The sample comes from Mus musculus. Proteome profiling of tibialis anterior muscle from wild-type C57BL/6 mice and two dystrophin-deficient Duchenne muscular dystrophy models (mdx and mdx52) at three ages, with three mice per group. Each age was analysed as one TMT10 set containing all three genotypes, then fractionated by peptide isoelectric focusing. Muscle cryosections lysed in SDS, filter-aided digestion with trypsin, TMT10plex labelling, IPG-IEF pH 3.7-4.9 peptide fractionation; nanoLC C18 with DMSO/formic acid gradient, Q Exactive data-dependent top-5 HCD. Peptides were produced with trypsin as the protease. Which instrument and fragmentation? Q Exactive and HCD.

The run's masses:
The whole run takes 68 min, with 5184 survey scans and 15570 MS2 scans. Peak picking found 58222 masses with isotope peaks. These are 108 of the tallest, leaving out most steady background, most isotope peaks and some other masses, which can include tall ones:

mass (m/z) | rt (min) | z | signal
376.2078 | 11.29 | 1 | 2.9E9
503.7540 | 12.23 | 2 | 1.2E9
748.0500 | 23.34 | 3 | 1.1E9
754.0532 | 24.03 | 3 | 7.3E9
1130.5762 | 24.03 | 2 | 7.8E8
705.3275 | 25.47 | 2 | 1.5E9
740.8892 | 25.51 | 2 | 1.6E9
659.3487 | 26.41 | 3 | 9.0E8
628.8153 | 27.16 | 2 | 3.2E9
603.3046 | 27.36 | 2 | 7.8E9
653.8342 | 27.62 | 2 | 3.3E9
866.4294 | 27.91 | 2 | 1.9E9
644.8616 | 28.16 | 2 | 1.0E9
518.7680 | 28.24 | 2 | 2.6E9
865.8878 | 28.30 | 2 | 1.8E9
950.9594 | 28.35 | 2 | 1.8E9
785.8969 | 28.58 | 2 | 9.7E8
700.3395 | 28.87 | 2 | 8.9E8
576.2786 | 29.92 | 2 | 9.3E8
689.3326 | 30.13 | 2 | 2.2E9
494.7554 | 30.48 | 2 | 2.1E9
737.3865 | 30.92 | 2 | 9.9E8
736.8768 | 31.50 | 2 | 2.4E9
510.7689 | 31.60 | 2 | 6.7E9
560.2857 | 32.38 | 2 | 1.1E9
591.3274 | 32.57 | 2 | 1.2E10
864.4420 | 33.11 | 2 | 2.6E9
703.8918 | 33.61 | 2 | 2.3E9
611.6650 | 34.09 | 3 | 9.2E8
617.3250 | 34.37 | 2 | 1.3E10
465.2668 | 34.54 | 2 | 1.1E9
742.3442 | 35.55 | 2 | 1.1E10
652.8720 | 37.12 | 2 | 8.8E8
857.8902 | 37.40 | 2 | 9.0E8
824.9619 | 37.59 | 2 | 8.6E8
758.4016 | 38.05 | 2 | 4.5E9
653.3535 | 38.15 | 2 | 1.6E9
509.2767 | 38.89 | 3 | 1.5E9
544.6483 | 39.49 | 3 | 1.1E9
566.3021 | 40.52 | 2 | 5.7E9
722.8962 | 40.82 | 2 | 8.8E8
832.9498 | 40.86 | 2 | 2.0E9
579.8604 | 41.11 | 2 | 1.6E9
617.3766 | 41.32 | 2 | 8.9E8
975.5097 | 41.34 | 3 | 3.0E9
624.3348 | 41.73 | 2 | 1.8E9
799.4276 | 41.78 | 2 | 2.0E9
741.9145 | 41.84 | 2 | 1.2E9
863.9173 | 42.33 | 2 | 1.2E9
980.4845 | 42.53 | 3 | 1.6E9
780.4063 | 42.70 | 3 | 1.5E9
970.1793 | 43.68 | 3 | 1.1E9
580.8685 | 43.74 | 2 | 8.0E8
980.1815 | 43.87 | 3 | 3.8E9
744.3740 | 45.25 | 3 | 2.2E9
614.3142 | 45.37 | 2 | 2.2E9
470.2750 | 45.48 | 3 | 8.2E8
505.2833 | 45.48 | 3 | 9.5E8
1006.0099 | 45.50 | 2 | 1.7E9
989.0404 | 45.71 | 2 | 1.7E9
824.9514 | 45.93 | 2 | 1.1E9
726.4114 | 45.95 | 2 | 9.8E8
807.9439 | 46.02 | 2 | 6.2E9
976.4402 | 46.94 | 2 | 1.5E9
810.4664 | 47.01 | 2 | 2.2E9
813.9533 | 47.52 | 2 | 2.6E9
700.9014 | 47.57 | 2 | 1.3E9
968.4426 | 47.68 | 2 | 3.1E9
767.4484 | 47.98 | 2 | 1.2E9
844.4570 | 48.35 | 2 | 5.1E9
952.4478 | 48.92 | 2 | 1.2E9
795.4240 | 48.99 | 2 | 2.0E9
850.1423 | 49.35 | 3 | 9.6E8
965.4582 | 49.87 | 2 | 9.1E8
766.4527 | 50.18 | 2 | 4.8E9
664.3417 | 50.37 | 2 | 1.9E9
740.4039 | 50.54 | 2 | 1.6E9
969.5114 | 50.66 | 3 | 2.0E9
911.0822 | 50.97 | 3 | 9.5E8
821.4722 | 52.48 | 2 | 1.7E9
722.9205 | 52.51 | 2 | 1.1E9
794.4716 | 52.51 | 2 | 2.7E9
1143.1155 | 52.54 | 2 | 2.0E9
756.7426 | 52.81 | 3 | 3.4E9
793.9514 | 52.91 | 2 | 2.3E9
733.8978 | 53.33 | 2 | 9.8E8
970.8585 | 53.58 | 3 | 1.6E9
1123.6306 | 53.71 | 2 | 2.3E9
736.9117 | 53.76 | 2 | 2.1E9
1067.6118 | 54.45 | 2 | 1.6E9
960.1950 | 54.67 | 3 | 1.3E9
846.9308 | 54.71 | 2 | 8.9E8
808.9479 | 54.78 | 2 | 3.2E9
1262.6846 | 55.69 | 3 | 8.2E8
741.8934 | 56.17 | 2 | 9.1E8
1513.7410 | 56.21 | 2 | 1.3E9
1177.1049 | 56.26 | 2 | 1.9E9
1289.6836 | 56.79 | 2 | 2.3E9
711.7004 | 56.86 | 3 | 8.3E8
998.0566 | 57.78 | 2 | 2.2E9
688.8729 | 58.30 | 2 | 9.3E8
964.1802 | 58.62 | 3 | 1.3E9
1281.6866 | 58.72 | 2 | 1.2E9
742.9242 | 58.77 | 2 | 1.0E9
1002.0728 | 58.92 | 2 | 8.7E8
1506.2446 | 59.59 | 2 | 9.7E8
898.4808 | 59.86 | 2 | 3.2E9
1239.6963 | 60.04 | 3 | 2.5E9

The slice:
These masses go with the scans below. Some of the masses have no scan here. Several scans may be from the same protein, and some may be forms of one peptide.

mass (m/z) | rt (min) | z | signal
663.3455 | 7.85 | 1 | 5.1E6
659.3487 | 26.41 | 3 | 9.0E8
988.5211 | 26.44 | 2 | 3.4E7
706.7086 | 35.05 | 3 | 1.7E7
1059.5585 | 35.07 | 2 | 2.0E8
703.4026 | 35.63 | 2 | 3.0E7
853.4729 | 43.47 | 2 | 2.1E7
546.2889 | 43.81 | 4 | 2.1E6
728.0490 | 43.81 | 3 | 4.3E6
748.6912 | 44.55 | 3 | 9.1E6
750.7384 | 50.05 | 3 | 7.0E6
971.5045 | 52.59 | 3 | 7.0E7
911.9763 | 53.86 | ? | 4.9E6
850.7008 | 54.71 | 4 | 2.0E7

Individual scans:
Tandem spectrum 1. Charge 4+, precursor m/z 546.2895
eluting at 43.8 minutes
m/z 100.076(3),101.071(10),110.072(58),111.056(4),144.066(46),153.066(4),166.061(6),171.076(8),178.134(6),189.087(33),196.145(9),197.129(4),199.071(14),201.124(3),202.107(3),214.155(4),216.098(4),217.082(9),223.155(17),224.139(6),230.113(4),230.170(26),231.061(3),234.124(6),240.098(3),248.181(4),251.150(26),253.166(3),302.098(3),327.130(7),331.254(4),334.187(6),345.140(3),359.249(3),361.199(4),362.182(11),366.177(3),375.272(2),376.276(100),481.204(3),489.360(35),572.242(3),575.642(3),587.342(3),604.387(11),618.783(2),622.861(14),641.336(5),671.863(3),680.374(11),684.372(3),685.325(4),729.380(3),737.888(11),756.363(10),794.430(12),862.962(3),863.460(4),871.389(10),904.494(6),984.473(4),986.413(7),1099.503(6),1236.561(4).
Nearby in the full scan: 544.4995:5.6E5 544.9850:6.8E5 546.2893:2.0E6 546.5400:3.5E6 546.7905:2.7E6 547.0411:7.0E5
Hits:
- DTQLHLDDALRGQDDLK(tmt), 0.99
From: Myosin-4 (Myh4, Q5SX39)
Marked peaks:
m/z 100.076(3) n/a,101.071(10) Q immonium,110.072(58) H immonium,111.056(4) n/a,144.066(46) n/a,153.066(4) n/a,166.061(6) n/a,171.076(8) n/a,178.134(6) n/a,189.087(33) a(2),196.145(9) n/a,197.129(4) n/a,199.071(14) b(2)-H2O,201.124(3) n/a,202.107(3) n/a,214.155(4) n/a,216.098(4) n/a,217.082(9) b(2),223.155(17) int LH-CO,224.139(6) n/a,230.113(4) int TQ,230.170(26) intact tag,231.061(3) int DD,234.124(6) n/a,240.098(3) n/a,248.181(4) n/a,251.150(26) int LH,253.166(3) n/a,302.098(3) int DDA,327.130(7) b(3)-H2O,331.254(4) n/a,334.187(6) n/a,345.140(3) b(3),359.249(3) y(1)-NH3,361.199(4) n/a,362.182(11) n/a,366.177(3) int HLD,375.272(2) n/a,376.276(100) y(1),481.204(3) int HLDD,489.360(35) y(2),572.242(3) n/a,575.642(3) y(13)(3+),587.342(3) y(8)(2+),604.387(11) y(3),618.783(2) n/a,622.861(14) y(9)(2+),641.336(5) n/a,671.863(3) y(10)-NH3(2+),680.374(11) y(10)(2+),684.372(3) n/a,685.325(4) n/a,729.380(3) y(11)-NH3(2+),737.888(11) y(11)(2+),756.363(10) n/a,794.430(12) y(12)(2+),862.962(3) y(13)(2+),863.460(4) y(13)(2+) iso1,871.389(10) n/a,904.494(6) y(6),984.473(4) n/a,986.413(7) n/a,1099.503(6) n/a,1236.561(4) n/a.

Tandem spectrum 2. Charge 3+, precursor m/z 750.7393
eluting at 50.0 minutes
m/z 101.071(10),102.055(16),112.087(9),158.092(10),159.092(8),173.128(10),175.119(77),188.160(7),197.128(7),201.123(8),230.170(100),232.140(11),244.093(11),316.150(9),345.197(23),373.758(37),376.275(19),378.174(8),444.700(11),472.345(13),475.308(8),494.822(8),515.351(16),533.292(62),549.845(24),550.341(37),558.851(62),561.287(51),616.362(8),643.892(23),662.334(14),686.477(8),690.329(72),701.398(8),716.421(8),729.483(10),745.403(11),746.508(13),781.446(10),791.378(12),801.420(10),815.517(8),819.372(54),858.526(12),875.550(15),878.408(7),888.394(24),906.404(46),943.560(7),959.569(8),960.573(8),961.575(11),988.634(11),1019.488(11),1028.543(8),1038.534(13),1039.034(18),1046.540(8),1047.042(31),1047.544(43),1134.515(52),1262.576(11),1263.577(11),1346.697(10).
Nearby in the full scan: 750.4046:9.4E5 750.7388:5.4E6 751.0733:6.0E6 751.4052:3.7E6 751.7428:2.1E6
Hits:
- (tmt)-N(-nh3)AYEESLDQLETLK(tmt)R, 0.70
From: Myosin-4 (Myh4, Q5SX39) (or a close relative), if the peptide is right
Marked peaks:
m/z 101.071(10) Q immonium,102.055(16) E immonium,112.087(9) R-NH3 immonium,158.092(10) y(1)-NH3,159.092(8) n/a,173.128(10) int SL-CO,175.119(77) y(1),188.160(7) n/a,197.128(7) n/a,201.123(8) int SL,230.170(100) intact tag,232.140(11) n/a,244.093(11) int DQ,316.150(9) int SLD,345.197(23) n/a,373.758(37) y(4)(2+),376.275(19) n/a,378.174(8) n/a,444.700(11) n/a,472.345(13) n/a,475.308(8) n/a,494.822(8) y(6)(2+),515.351(16) y(2)-NH3,533.292(62) a(3),549.845(24) y(7)-H2O(2+),550.341(37) y(7)-NH3(2+),558.851(62) y(7)(2+),561.287(51) b(3),616.362(8) y(8)(2+),643.892(23) n/a,662.334(14) a(4),686.477(8) n/a,690.329(72) b(4),701.398(8) n/a,716.421(8) y(10)(2+),729.483(10) y(4)-NH3,745.403(11) n/a,746.508(13) y(4),781.446(10) n/a,791.378(12) a(5),801.420(10) n/a,815.517(8) n/a,819.372(54) b(5),858.526(12) y(5)-NH3,875.550(15) y(5),878.408(7) a(6),888.394(24) b(6)-H2O,906.404(46) b(6),943.560(7) n/a,959.569(8) n/a,960.573(8) n/a,961.575(11) n/a,988.634(11) y(6),1019.488(11) b(7),1028.543(8) n/a,1038.534(13) n/a,1039.034(18) n/a,1046.540(8) n/a,1047.042(31) n/a,1047.544(43) n/a,1134.515(52) b(8),1262.576(11) b(9),1263.577(11) b(9) iso1,1346.697(10) n/a.

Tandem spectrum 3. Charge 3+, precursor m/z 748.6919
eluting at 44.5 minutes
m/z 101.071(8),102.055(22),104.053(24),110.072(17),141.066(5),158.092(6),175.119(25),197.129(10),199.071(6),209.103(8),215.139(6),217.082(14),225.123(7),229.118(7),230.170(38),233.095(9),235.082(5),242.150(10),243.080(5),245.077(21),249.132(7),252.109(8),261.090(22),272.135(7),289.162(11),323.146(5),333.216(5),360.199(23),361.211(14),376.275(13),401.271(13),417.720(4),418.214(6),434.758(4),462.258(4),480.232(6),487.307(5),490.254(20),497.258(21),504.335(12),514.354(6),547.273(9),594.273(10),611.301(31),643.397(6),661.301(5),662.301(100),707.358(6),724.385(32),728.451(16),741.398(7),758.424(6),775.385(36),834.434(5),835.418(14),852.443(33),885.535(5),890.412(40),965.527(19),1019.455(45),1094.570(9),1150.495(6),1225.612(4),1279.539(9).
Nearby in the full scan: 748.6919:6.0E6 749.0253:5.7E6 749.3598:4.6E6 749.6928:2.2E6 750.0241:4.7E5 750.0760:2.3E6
Hits:
- (tmt)-MEGDLN(deam)EMEIQLNHANR, 0.99
From: Myosin-4 (Myh4, Q5SX39) (or a close relative)
Marked peaks:
m/z 101.071(8) Q immonium,102.055(22) E immonium,104.053(24) M immonium,110.072(17) H immonium,141.066(5) n/a,158.092(6) y(1)-NH3,175.119(25) y(1),197.129(10) n/a,199.071(6) n/a,209.103(8) int HA,215.139(6) n/a,217.082(14) int N(deam)E-CO,225.123(7) n/a,229.118(7) int DL,230.170(38) intact tag,233.095(9) int EM-CO,235.082(5) n/a,242.150(10) int IQ,243.080(5) int EM-H2O,245.077(21) int N(deam)E,249.132(7) y(4)(2+),252.109(8) int NH,261.090(22) int EM,272.135(7) y(2)-NH3,289.162(11) y(2),323.146(5) int NHA,333.216(5) a(1),360.199(23) y(3),361.211(14) b(1),376.275(13) n/a,401.271(13) n/a,417.720(4) n/a,418.214(6) y(7)-NH3(2+),434.758(4) n/a,462.258(4) a(2),480.232(6) y(4)-NH3,487.307(5) n/a,490.254(20) b(2),497.258(21) y(4),504.335(12) n/a,514.354(6) n/a,547.273(9) b(3),594.273(10) y(5)-NH3,611.301(31) y(5),643.397(6) n/a,661.301(5) n/a,662.301(100) b(4),707.358(6) y(6)-NH3,724.385(32) y(6),728.451(16) n/a,741.398(7) n/a,758.424(6) n/a,775.385(36) b(5),834.434(5) n/a,835.418(14) y(7)-NH3,852.443(33) y(7),885.535(5) n/a,890.412(40) b(6),965.527(19) y(8),1019.455(45) b(7),1094.570(9) y(9),1150.495(6) b(8),1225.612(4) y(10),1279.539(9) b(9).

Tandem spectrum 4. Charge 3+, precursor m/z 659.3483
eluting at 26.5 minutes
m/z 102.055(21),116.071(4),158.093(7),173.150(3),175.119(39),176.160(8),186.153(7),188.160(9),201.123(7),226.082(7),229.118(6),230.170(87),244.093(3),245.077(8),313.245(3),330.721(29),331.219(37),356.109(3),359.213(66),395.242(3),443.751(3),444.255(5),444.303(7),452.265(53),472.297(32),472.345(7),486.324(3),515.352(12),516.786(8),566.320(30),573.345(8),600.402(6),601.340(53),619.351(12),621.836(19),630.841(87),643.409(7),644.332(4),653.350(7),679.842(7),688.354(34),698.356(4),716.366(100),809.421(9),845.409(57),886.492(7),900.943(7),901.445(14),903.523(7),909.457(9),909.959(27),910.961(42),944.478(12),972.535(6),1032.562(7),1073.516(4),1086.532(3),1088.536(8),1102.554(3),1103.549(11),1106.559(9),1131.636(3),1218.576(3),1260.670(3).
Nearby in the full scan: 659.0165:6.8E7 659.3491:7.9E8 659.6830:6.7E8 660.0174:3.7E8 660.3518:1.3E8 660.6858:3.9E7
Hits:
- (tmt)-ELEN(deam)EVENEQK(tmt)R, 0.99
From: Myosin-4 (Myh4, Q5SX39)
Marked peaks:
m/z 102.055(21) E immonium,116.071(4) n/a,158.093(7) y(1)-NH3,173.150(3) n/a,175.119(39) y(1),176.160(8) n/a,186.153(7) n/a,188.160(9) n/a,201.123(7) int EV-CO,226.082(7) int EN-H2O,229.118(6) int EV,230.170(87) intact tag,244.093(3) int EN,245.077(8) int EN(deam),313.245(3) n/a,330.721(29) y(3)(2+),331.219(37) a(1),356.109(3) n/a,359.213(66) b(1),395.242(3) y(4)(2+),443.751(3) y(5)-NH3(2+),444.255(5) n/a,444.303(7) a(2),452.265(53) y(5)(2+),472.297(32) b(2),472.345(7) n/a,486.324(3) int QK(tmt),515.352(12) y(2)-NH3,516.786(8) y(6)(2+),566.320(30) y(7)(2+),573.345(8) a(3),600.402(6) n/a,601.340(53) b(3),619.351(12) n/a,621.836(19) y(8)-H2O(2+),630.841(87) y(8)(2+),643.409(7) y(3)-NH3,644.332(4) n/a,653.350(7) precursor-H2O(3+),679.842(7) y(9)-NH3(2+),688.354(34) y(9)(2+),698.356(4) b(4)-H2O,716.366(100) b(4),809.421(9) y(11)(2+),845.409(57) b(5),886.492(7) y(5)-NH3,900.943(7) n/a,901.445(14) n/a,903.523(7) y(5),909.457(9) n/a,909.959(27) n/a,910.961(42) n/a,944.478(12) b(6),972.535(6) n/a,1032.562(7) y(6),1073.516(4) b(7),1086.532(3) n/a,1088.536(8) n/a,1102.554(3) n/a,1103.549(11) n/a,1106.559(9) n/a,1131.636(3) y(7),1218.576(3) n/a,1260.670(3) y(8).

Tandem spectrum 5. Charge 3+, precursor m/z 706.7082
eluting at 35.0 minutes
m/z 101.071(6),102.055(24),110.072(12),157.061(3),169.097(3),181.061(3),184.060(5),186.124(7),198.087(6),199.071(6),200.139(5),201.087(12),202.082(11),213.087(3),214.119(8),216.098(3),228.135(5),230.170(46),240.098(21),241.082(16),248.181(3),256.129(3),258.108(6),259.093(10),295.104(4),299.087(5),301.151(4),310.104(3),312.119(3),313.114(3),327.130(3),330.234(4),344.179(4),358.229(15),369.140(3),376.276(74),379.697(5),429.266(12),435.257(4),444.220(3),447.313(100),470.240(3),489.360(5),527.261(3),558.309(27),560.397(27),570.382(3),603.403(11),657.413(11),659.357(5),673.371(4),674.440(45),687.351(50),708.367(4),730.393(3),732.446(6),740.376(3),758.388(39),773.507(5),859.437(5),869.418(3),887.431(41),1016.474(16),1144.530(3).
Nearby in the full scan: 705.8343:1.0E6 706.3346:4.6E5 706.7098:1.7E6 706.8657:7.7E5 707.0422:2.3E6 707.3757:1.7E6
Hits:
- (tmt)-QAEEAEEQSNVNLAK(tmt), 0.99
From: Myosin-4 (Myh4, Q5SX39) (or a close relative)
Marked peaks:
m/z 101.071(6) Q immonium,102.055(24) E immonium,110.072(12) n/a,157.061(3) n/a,169.097(3) n/a,181.061(3) n/a,184.060(5) n/a,186.124(7) int NV-CO,198.087(6) int QS-H2O,199.071(6) n/a,200.139(5) int NL-CO,201.087(12) int AE,202.082(11) int SN,213.087(3) n/a,214.119(8) int NV,216.098(3) int QS,228.135(5) int NL,230.170(46) intact tag,240.098(21) int EQ-H2O,241.082(16) int EE-H2O,248.181(3) n/a,256.129(3) n/a,258.108(6) int EQ,259.093(10) int EE,295.104(4) n/a,299.087(5) n/a,301.151(4) int SNV,310.104(3) n/a,312.119(3) n/a,313.114(3) n/a,327.130(3) n/a,330.234(4) a(1),344.179(4) n/a,358.229(15) b(1),369.140(3) n/a,376.276(74) y(1),379.697(5) n/a,429.266(12) b(2),435.257(4) n/a,444.220(3) n/a,447.313(100) y(2),470.240(3) n/a,489.360(5) n/a,527.261(3) n/a,558.309(27) b(3),560.397(27) y(3),570.382(3) n/a,603.403(11) n/a,657.413(11) y(4)-NH3,659.357(5) a(4),673.371(4) n/a,674.440(45) y(4),687.351(50) b(4),708.367(4) n/a,730.393(3) a(5),732.446(6) n/a,740.376(3) b(5)-H2O,758.388(39) b(5),773.507(5) y(5),859.437(5) a(6),869.418(3) b(6)-H2O,887.431(41) b(6),1016.474(16) b(7),1144.530(3) b(8).

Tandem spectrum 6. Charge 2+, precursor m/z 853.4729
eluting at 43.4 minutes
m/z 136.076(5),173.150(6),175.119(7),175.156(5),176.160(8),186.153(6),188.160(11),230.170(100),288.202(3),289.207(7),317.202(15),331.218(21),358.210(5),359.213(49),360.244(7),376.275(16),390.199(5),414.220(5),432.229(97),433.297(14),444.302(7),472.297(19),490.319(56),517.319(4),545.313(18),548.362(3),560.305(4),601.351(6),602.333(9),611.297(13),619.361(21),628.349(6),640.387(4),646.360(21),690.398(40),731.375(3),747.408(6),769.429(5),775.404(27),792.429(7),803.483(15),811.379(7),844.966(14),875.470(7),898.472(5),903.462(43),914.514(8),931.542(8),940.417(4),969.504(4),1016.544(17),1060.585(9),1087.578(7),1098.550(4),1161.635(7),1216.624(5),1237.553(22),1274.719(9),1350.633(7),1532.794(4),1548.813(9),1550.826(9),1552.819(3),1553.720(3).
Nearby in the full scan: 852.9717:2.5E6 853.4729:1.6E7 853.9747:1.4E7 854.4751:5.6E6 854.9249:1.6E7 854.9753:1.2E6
Hits:
- (tmt)-SDLTEQIAEGGK(tmt), 0.99
From: Myosin-4 (Myh4, Q5SX39) (or a close relative)
Marked peaks:
m/z 136.076(5) n/a,173.150(6) n/a,175.119(7) n/a,175.156(5) n/a,176.160(8) n/a,186.153(6) n/a,188.160(11) n/a,230.170(100) intact tag,288.202(3) n/a,289.207(7) a(1),317.202(15) b(1),331.218(21) n/a,358.210(5) n/a,359.213(49) n/a,360.244(7) n/a,376.275(16) y(1),390.199(5) n/a,414.220(5) b(2)-H2O,432.229(97) b(2),433.297(14) y(2),444.302(7) n/a,472.297(19) n/a,490.319(56) y(3),517.319(4) a(3),545.313(18) b(3),548.362(3) n/a,560.305(4) n/a,601.351(6) y(4)-H2O,602.333(9) y(4)-NH3,611.297(13) n/a,619.361(21) y(4),628.349(6) b(4)-H2O,640.387(4) n/a,646.360(21) b(4),690.398(40) y(5),731.375(3) n/a,747.408(6) a(5),769.429(5) n/a,775.404(27) b(5),792.429(7) n/a,803.483(15) y(6),811.379(7) n/a,844.966(14) precursor-NH3(2+),875.470(7) a(6),898.472(5) n/a,903.462(43) b(6),914.514(8) y(7)-NH3,931.542(8) y(7),940.417(4) n/a,969.504(4) n/a,1016.544(17) b(7),1060.585(9) y(8),1087.578(7) b(8),1098.550(4) n/a,1161.635(7) y(9),1216.624(5) b(9),1237.553(22) n/a,1274.719(9) y(10),1350.633(7) n/a,1532.794(4) n/a,1548.813(9) n/a,1550.826(9) n/a,1552.819(3) n/a,1553.720(3) n/a.

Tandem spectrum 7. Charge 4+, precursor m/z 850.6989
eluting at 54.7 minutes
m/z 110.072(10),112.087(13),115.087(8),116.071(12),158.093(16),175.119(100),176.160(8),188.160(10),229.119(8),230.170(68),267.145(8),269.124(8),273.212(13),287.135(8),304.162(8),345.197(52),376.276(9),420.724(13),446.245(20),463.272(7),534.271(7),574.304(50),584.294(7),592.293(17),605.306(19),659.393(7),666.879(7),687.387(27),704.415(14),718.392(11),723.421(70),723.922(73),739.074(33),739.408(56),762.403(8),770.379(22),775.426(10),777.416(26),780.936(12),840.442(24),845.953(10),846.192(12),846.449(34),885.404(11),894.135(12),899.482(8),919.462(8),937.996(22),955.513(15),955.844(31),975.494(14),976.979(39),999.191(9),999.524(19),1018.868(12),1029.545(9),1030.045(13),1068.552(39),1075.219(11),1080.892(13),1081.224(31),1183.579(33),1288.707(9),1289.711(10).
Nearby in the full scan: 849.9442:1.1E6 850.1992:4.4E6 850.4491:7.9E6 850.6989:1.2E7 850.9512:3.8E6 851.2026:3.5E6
Hits:
- (tmt)-DTQLH(ox)LDDALRGQDDLK(tmt)EQLAM(ox)VER, 0.40
From: Myosin-4 (Myh4, Q5SX39), if the peptide is right
Marked peaks:
m/z 110.072(10) H immonium,112.087(13) R-NH3 immonium,115.087(8) n/a,116.071(12) n/a,158.093(16) y(1)-NH3,175.119(100) y(1),176.160(8) n/a,188.160(10) n/a,229.119(8) n/a,230.170(68) intact tag,267.145(8) n/a,269.124(8) n/a,273.212(13) n/a,287.135(8) y(2)-NH3,304.162(8) y(2),345.197(52) b(1),376.276(9) n/a,420.724(13) b(5)(2+),446.245(20) b(2),463.272(7) n/a,534.271(7) n/a,574.304(50) b(3),584.294(7) n/a,592.293(17) b(8)(2+),605.306(19) n/a,659.393(7) a(4),666.879(7) n/a,687.387(27) b(4),704.415(14) n/a,718.392(11) n/a,723.421(70) n/a,723.922(73) n/a,739.074(33) n/a,739.408(56) n/a,762.403(8) b(11)(2+),770.379(22) n/a,775.426(10) n/a,777.416(26) n/a,780.936(12) n/a,840.442(24) b(5),845.953(10) n/a,846.192(12) precursor-H2O(4+),846.449(34) y(12)(2+),885.404(11) n/a,894.135(12) n/a,899.482(8) n/a,919.462(8) n/a,937.996(22) n/a,955.513(15) n/a,955.844(31) n/a,975.494(14) n/a,976.979(39) n/a,999.191(9) n/a,999.524(19) n/a,1018.868(12) n/a,1029.545(9) n/a,1030.045(13) n/a,1068.552(39) b(7),1075.219(11) n/a,1080.892(13) n/a,1081.224(31) n/a,1183.579(33) b(8),1288.707(9) n/a,1289.711(10) n/a.

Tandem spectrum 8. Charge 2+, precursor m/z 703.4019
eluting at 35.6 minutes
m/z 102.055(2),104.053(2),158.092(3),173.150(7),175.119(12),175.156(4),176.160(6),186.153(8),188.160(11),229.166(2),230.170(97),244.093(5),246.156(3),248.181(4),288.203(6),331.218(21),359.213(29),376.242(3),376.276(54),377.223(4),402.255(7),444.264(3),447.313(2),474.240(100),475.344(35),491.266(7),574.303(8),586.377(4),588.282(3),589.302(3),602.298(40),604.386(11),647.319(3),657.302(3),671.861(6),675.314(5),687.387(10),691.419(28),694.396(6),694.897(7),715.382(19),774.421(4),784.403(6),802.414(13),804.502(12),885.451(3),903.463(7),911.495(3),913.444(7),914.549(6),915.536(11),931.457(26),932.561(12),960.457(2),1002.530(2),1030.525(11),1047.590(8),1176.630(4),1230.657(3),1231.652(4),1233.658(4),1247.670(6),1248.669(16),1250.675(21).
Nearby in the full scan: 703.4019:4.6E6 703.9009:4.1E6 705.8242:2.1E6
Hits:
- (tmt)-EDQLSEVK(tmt), 0.99
From: Myosin-4 (Myh4, Q5SX39)
Marked peaks:
m/z 102.055(2) E immonium,104.053(2) n/a,158.092(3) n/a,173.150(7) n/a,175.119(12) n/a,175.156(4) n/a,176.160(6) n/a,186.153(8) n/a,188.160(11) n/a,229.166(2) n/a,230.170(97) intact tag,244.093(5) int DQ,246.156(3) n/a,248.181(4) n/a,288.203(6) n/a,331.218(21) a(1),359.213(29) b(1),376.242(3) n/a,376.276(54) y(1),377.223(4) n/a,402.255(7) n/a,444.264(3) n/a,447.313(2) n/a,474.240(100) b(2),475.344(35) y(2),491.266(7) n/a,574.303(8) a(3),586.377(4) y(3)-H2O,588.282(3) n/a,589.302(3) n/a,602.298(40) b(3),604.386(11) y(3),647.319(3) n/a,657.302(3) n/a,671.861(6) n/a,675.314(5) n/a,687.387(10) a(4),691.419(28) y(4),694.396(6) precursor-H2O(2+),694.897(7) precursor-H2O(2+) iso1,715.382(19) b(4),774.421(4) a(5),784.403(6) b(5)-H2O,802.414(13) b(5),804.502(12) y(5),885.451(3) n/a,903.463(7) a(6),911.495(3) n/a,913.444(7) b(6)-H2O,914.549(6) y(6)-H2O,915.536(11) y(6)-NH3,931.457(26) b(6),932.561(12) y(6),960.457(2) n/a,1002.530(2) a(7),1030.525(11) b(7),1047.590(8) y(7),1176.630(4) n/a,1230.657(3) n/a,1231.652(4) n/a,1233.658(4) n/a,1247.670(6) n/a,1248.669(16) n/a,1250.675(21) n/a.

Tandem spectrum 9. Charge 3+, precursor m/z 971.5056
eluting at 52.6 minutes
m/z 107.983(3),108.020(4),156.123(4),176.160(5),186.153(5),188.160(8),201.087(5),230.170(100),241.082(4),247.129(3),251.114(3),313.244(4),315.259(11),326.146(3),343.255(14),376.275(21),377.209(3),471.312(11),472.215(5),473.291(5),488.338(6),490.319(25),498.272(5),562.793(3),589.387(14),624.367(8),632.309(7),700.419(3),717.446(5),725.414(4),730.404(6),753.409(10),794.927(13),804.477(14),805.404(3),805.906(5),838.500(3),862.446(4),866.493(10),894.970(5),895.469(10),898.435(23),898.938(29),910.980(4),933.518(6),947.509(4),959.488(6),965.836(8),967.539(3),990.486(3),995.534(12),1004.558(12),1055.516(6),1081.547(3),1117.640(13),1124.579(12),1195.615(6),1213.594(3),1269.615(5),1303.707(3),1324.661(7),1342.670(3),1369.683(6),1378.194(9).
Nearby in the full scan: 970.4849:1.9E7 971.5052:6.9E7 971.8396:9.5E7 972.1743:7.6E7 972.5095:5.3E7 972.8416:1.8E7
Hits:
- (tmt)-IQH(ox)ELEEAEERADIAESQVNK(tmt), 0.35
- (tmt)-LQH(ox)ELEEAEERADIAESQVNK(tmt), 0.35
From: Myosin-4 (Myh4, Q5SX39) (or a close relative), if the peptide is right
Marked peaks under the best match:
m/z 107.983(3) n/a,108.020(4) n/a,156.123(4) n/a,176.160(5) n/a,186.153(5) n/a,188.160(8) n/a,201.087(5) int EA,230.170(100) intact tag,241.082(4) n/a,247.129(3) n/a,251.114(3) n/a,313.244(4) n/a,315.259(11) a(1),326.146(3) n/a,343.255(14) b(1),376.275(21) y(1),377.209(3) b(4)(2+),471.312(11) b(2),472.215(5) int ERAD,473.291(5) y(2)-NH3,488.338(6) n/a,490.319(25) y(2),498.272(5) b(6)(2+),562.793(3) b(7)(2+),589.387(14) y(3),624.367(8) b(3),632.309(7) n/a,700.419(3) y(4)-NH3,717.446(5) y(4),725.414(4) a(4),730.404(6) y(11)(2+),753.409(10) b(4),794.927(13) y(12)(2+),804.477(14) y(5),805.404(3) b(11)(2+),805.906(5) b(11)(2+) iso1,838.500(3) a(5),862.446(4) n/a,866.493(10) b(5),894.970(5) y(14)(2+),895.469(10) y(14)(2+) iso1,898.435(23) b(13)(2+),898.938(29) b(13)(2+) iso1,910.980(4) n/a,933.518(6) y(6),947.509(4) n/a,959.488(6) y(15)(2+),965.836(8) precursor-NH3(3+),967.539(3) a(6),990.486(3) n/a,995.534(12) b(6),1004.558(12) y(7),1055.516(6) n/a,1081.547(3) n/a,1117.640(13) y(8),1124.579(12) b(7),1195.615(6) b(8),1213.594(3) n/a,1269.615(5) n/a,1303.707(3) y(10),1324.661(7) b(9),1342.670(3) n/a,1369.683(6) n/a,1378.194(9) n/a.

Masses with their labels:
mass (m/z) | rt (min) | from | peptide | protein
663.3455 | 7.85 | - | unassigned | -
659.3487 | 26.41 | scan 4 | (tmt)-ELEN(deam)EVENEQK(tmt)R | Myh4
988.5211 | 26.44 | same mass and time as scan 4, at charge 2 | (tmt)-ELEN(deam)EVENEQK(tmt)R | Myh4
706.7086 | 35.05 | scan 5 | (tmt)-QAEEAEEQSNVNLAK(tmt) | Myh4 (or a close relative)
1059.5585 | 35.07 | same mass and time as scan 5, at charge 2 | (tmt)-QAEEAEEQSNVNLAK(tmt) | Myh4 (or a close relative)
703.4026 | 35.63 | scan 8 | (tmt)-EDQLSEVK(tmt) | Myh4
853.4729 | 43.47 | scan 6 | (tmt)-SDLTEQIAEGGK(tmt) | Myh4 (or a close relative)
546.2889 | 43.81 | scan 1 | DTQLHLDDALRGQDDLK(tmt) | Myh4
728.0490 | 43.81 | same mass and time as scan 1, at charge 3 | DTQLHLDDALRGQDDLK(tmt) | Myh4
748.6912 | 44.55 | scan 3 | (tmt)-MEGDLN(deam)EMEIQLNHANR | Myh4 (or a close relative)
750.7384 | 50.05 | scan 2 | (tmt)-N(-nh3)AYEESLDQLETLK(tmt)R (uncertain) | Myh4 (or a close relative), if the peptide is right
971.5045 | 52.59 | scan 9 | (tmt)-IQH(ox)ELEEAEERADIAESQVNK(tmt) (only a guess) | Myh4 (or a close relative), if the peptide is right
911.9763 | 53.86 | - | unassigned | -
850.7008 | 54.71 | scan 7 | (tmt)-DTQLH(ox)LDDALRGQDDLK(tmt)EQLAM(ox)VER (only a guess) | Myh4, if the peptide is right

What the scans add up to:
- Scans 1, 3, 4, 5, 6 and 8: 6 peptides of Myosin-4 (Myh4, Q5SX39). These scans cover residues 1257-1264, 1514-1525, 1622-1638, 1656-1672, 1825-1836 and 1885-1899 of its 1939 residues. 3 of the peptides could also come from a close relative. Scans 2, 7 and 9 may belong here too.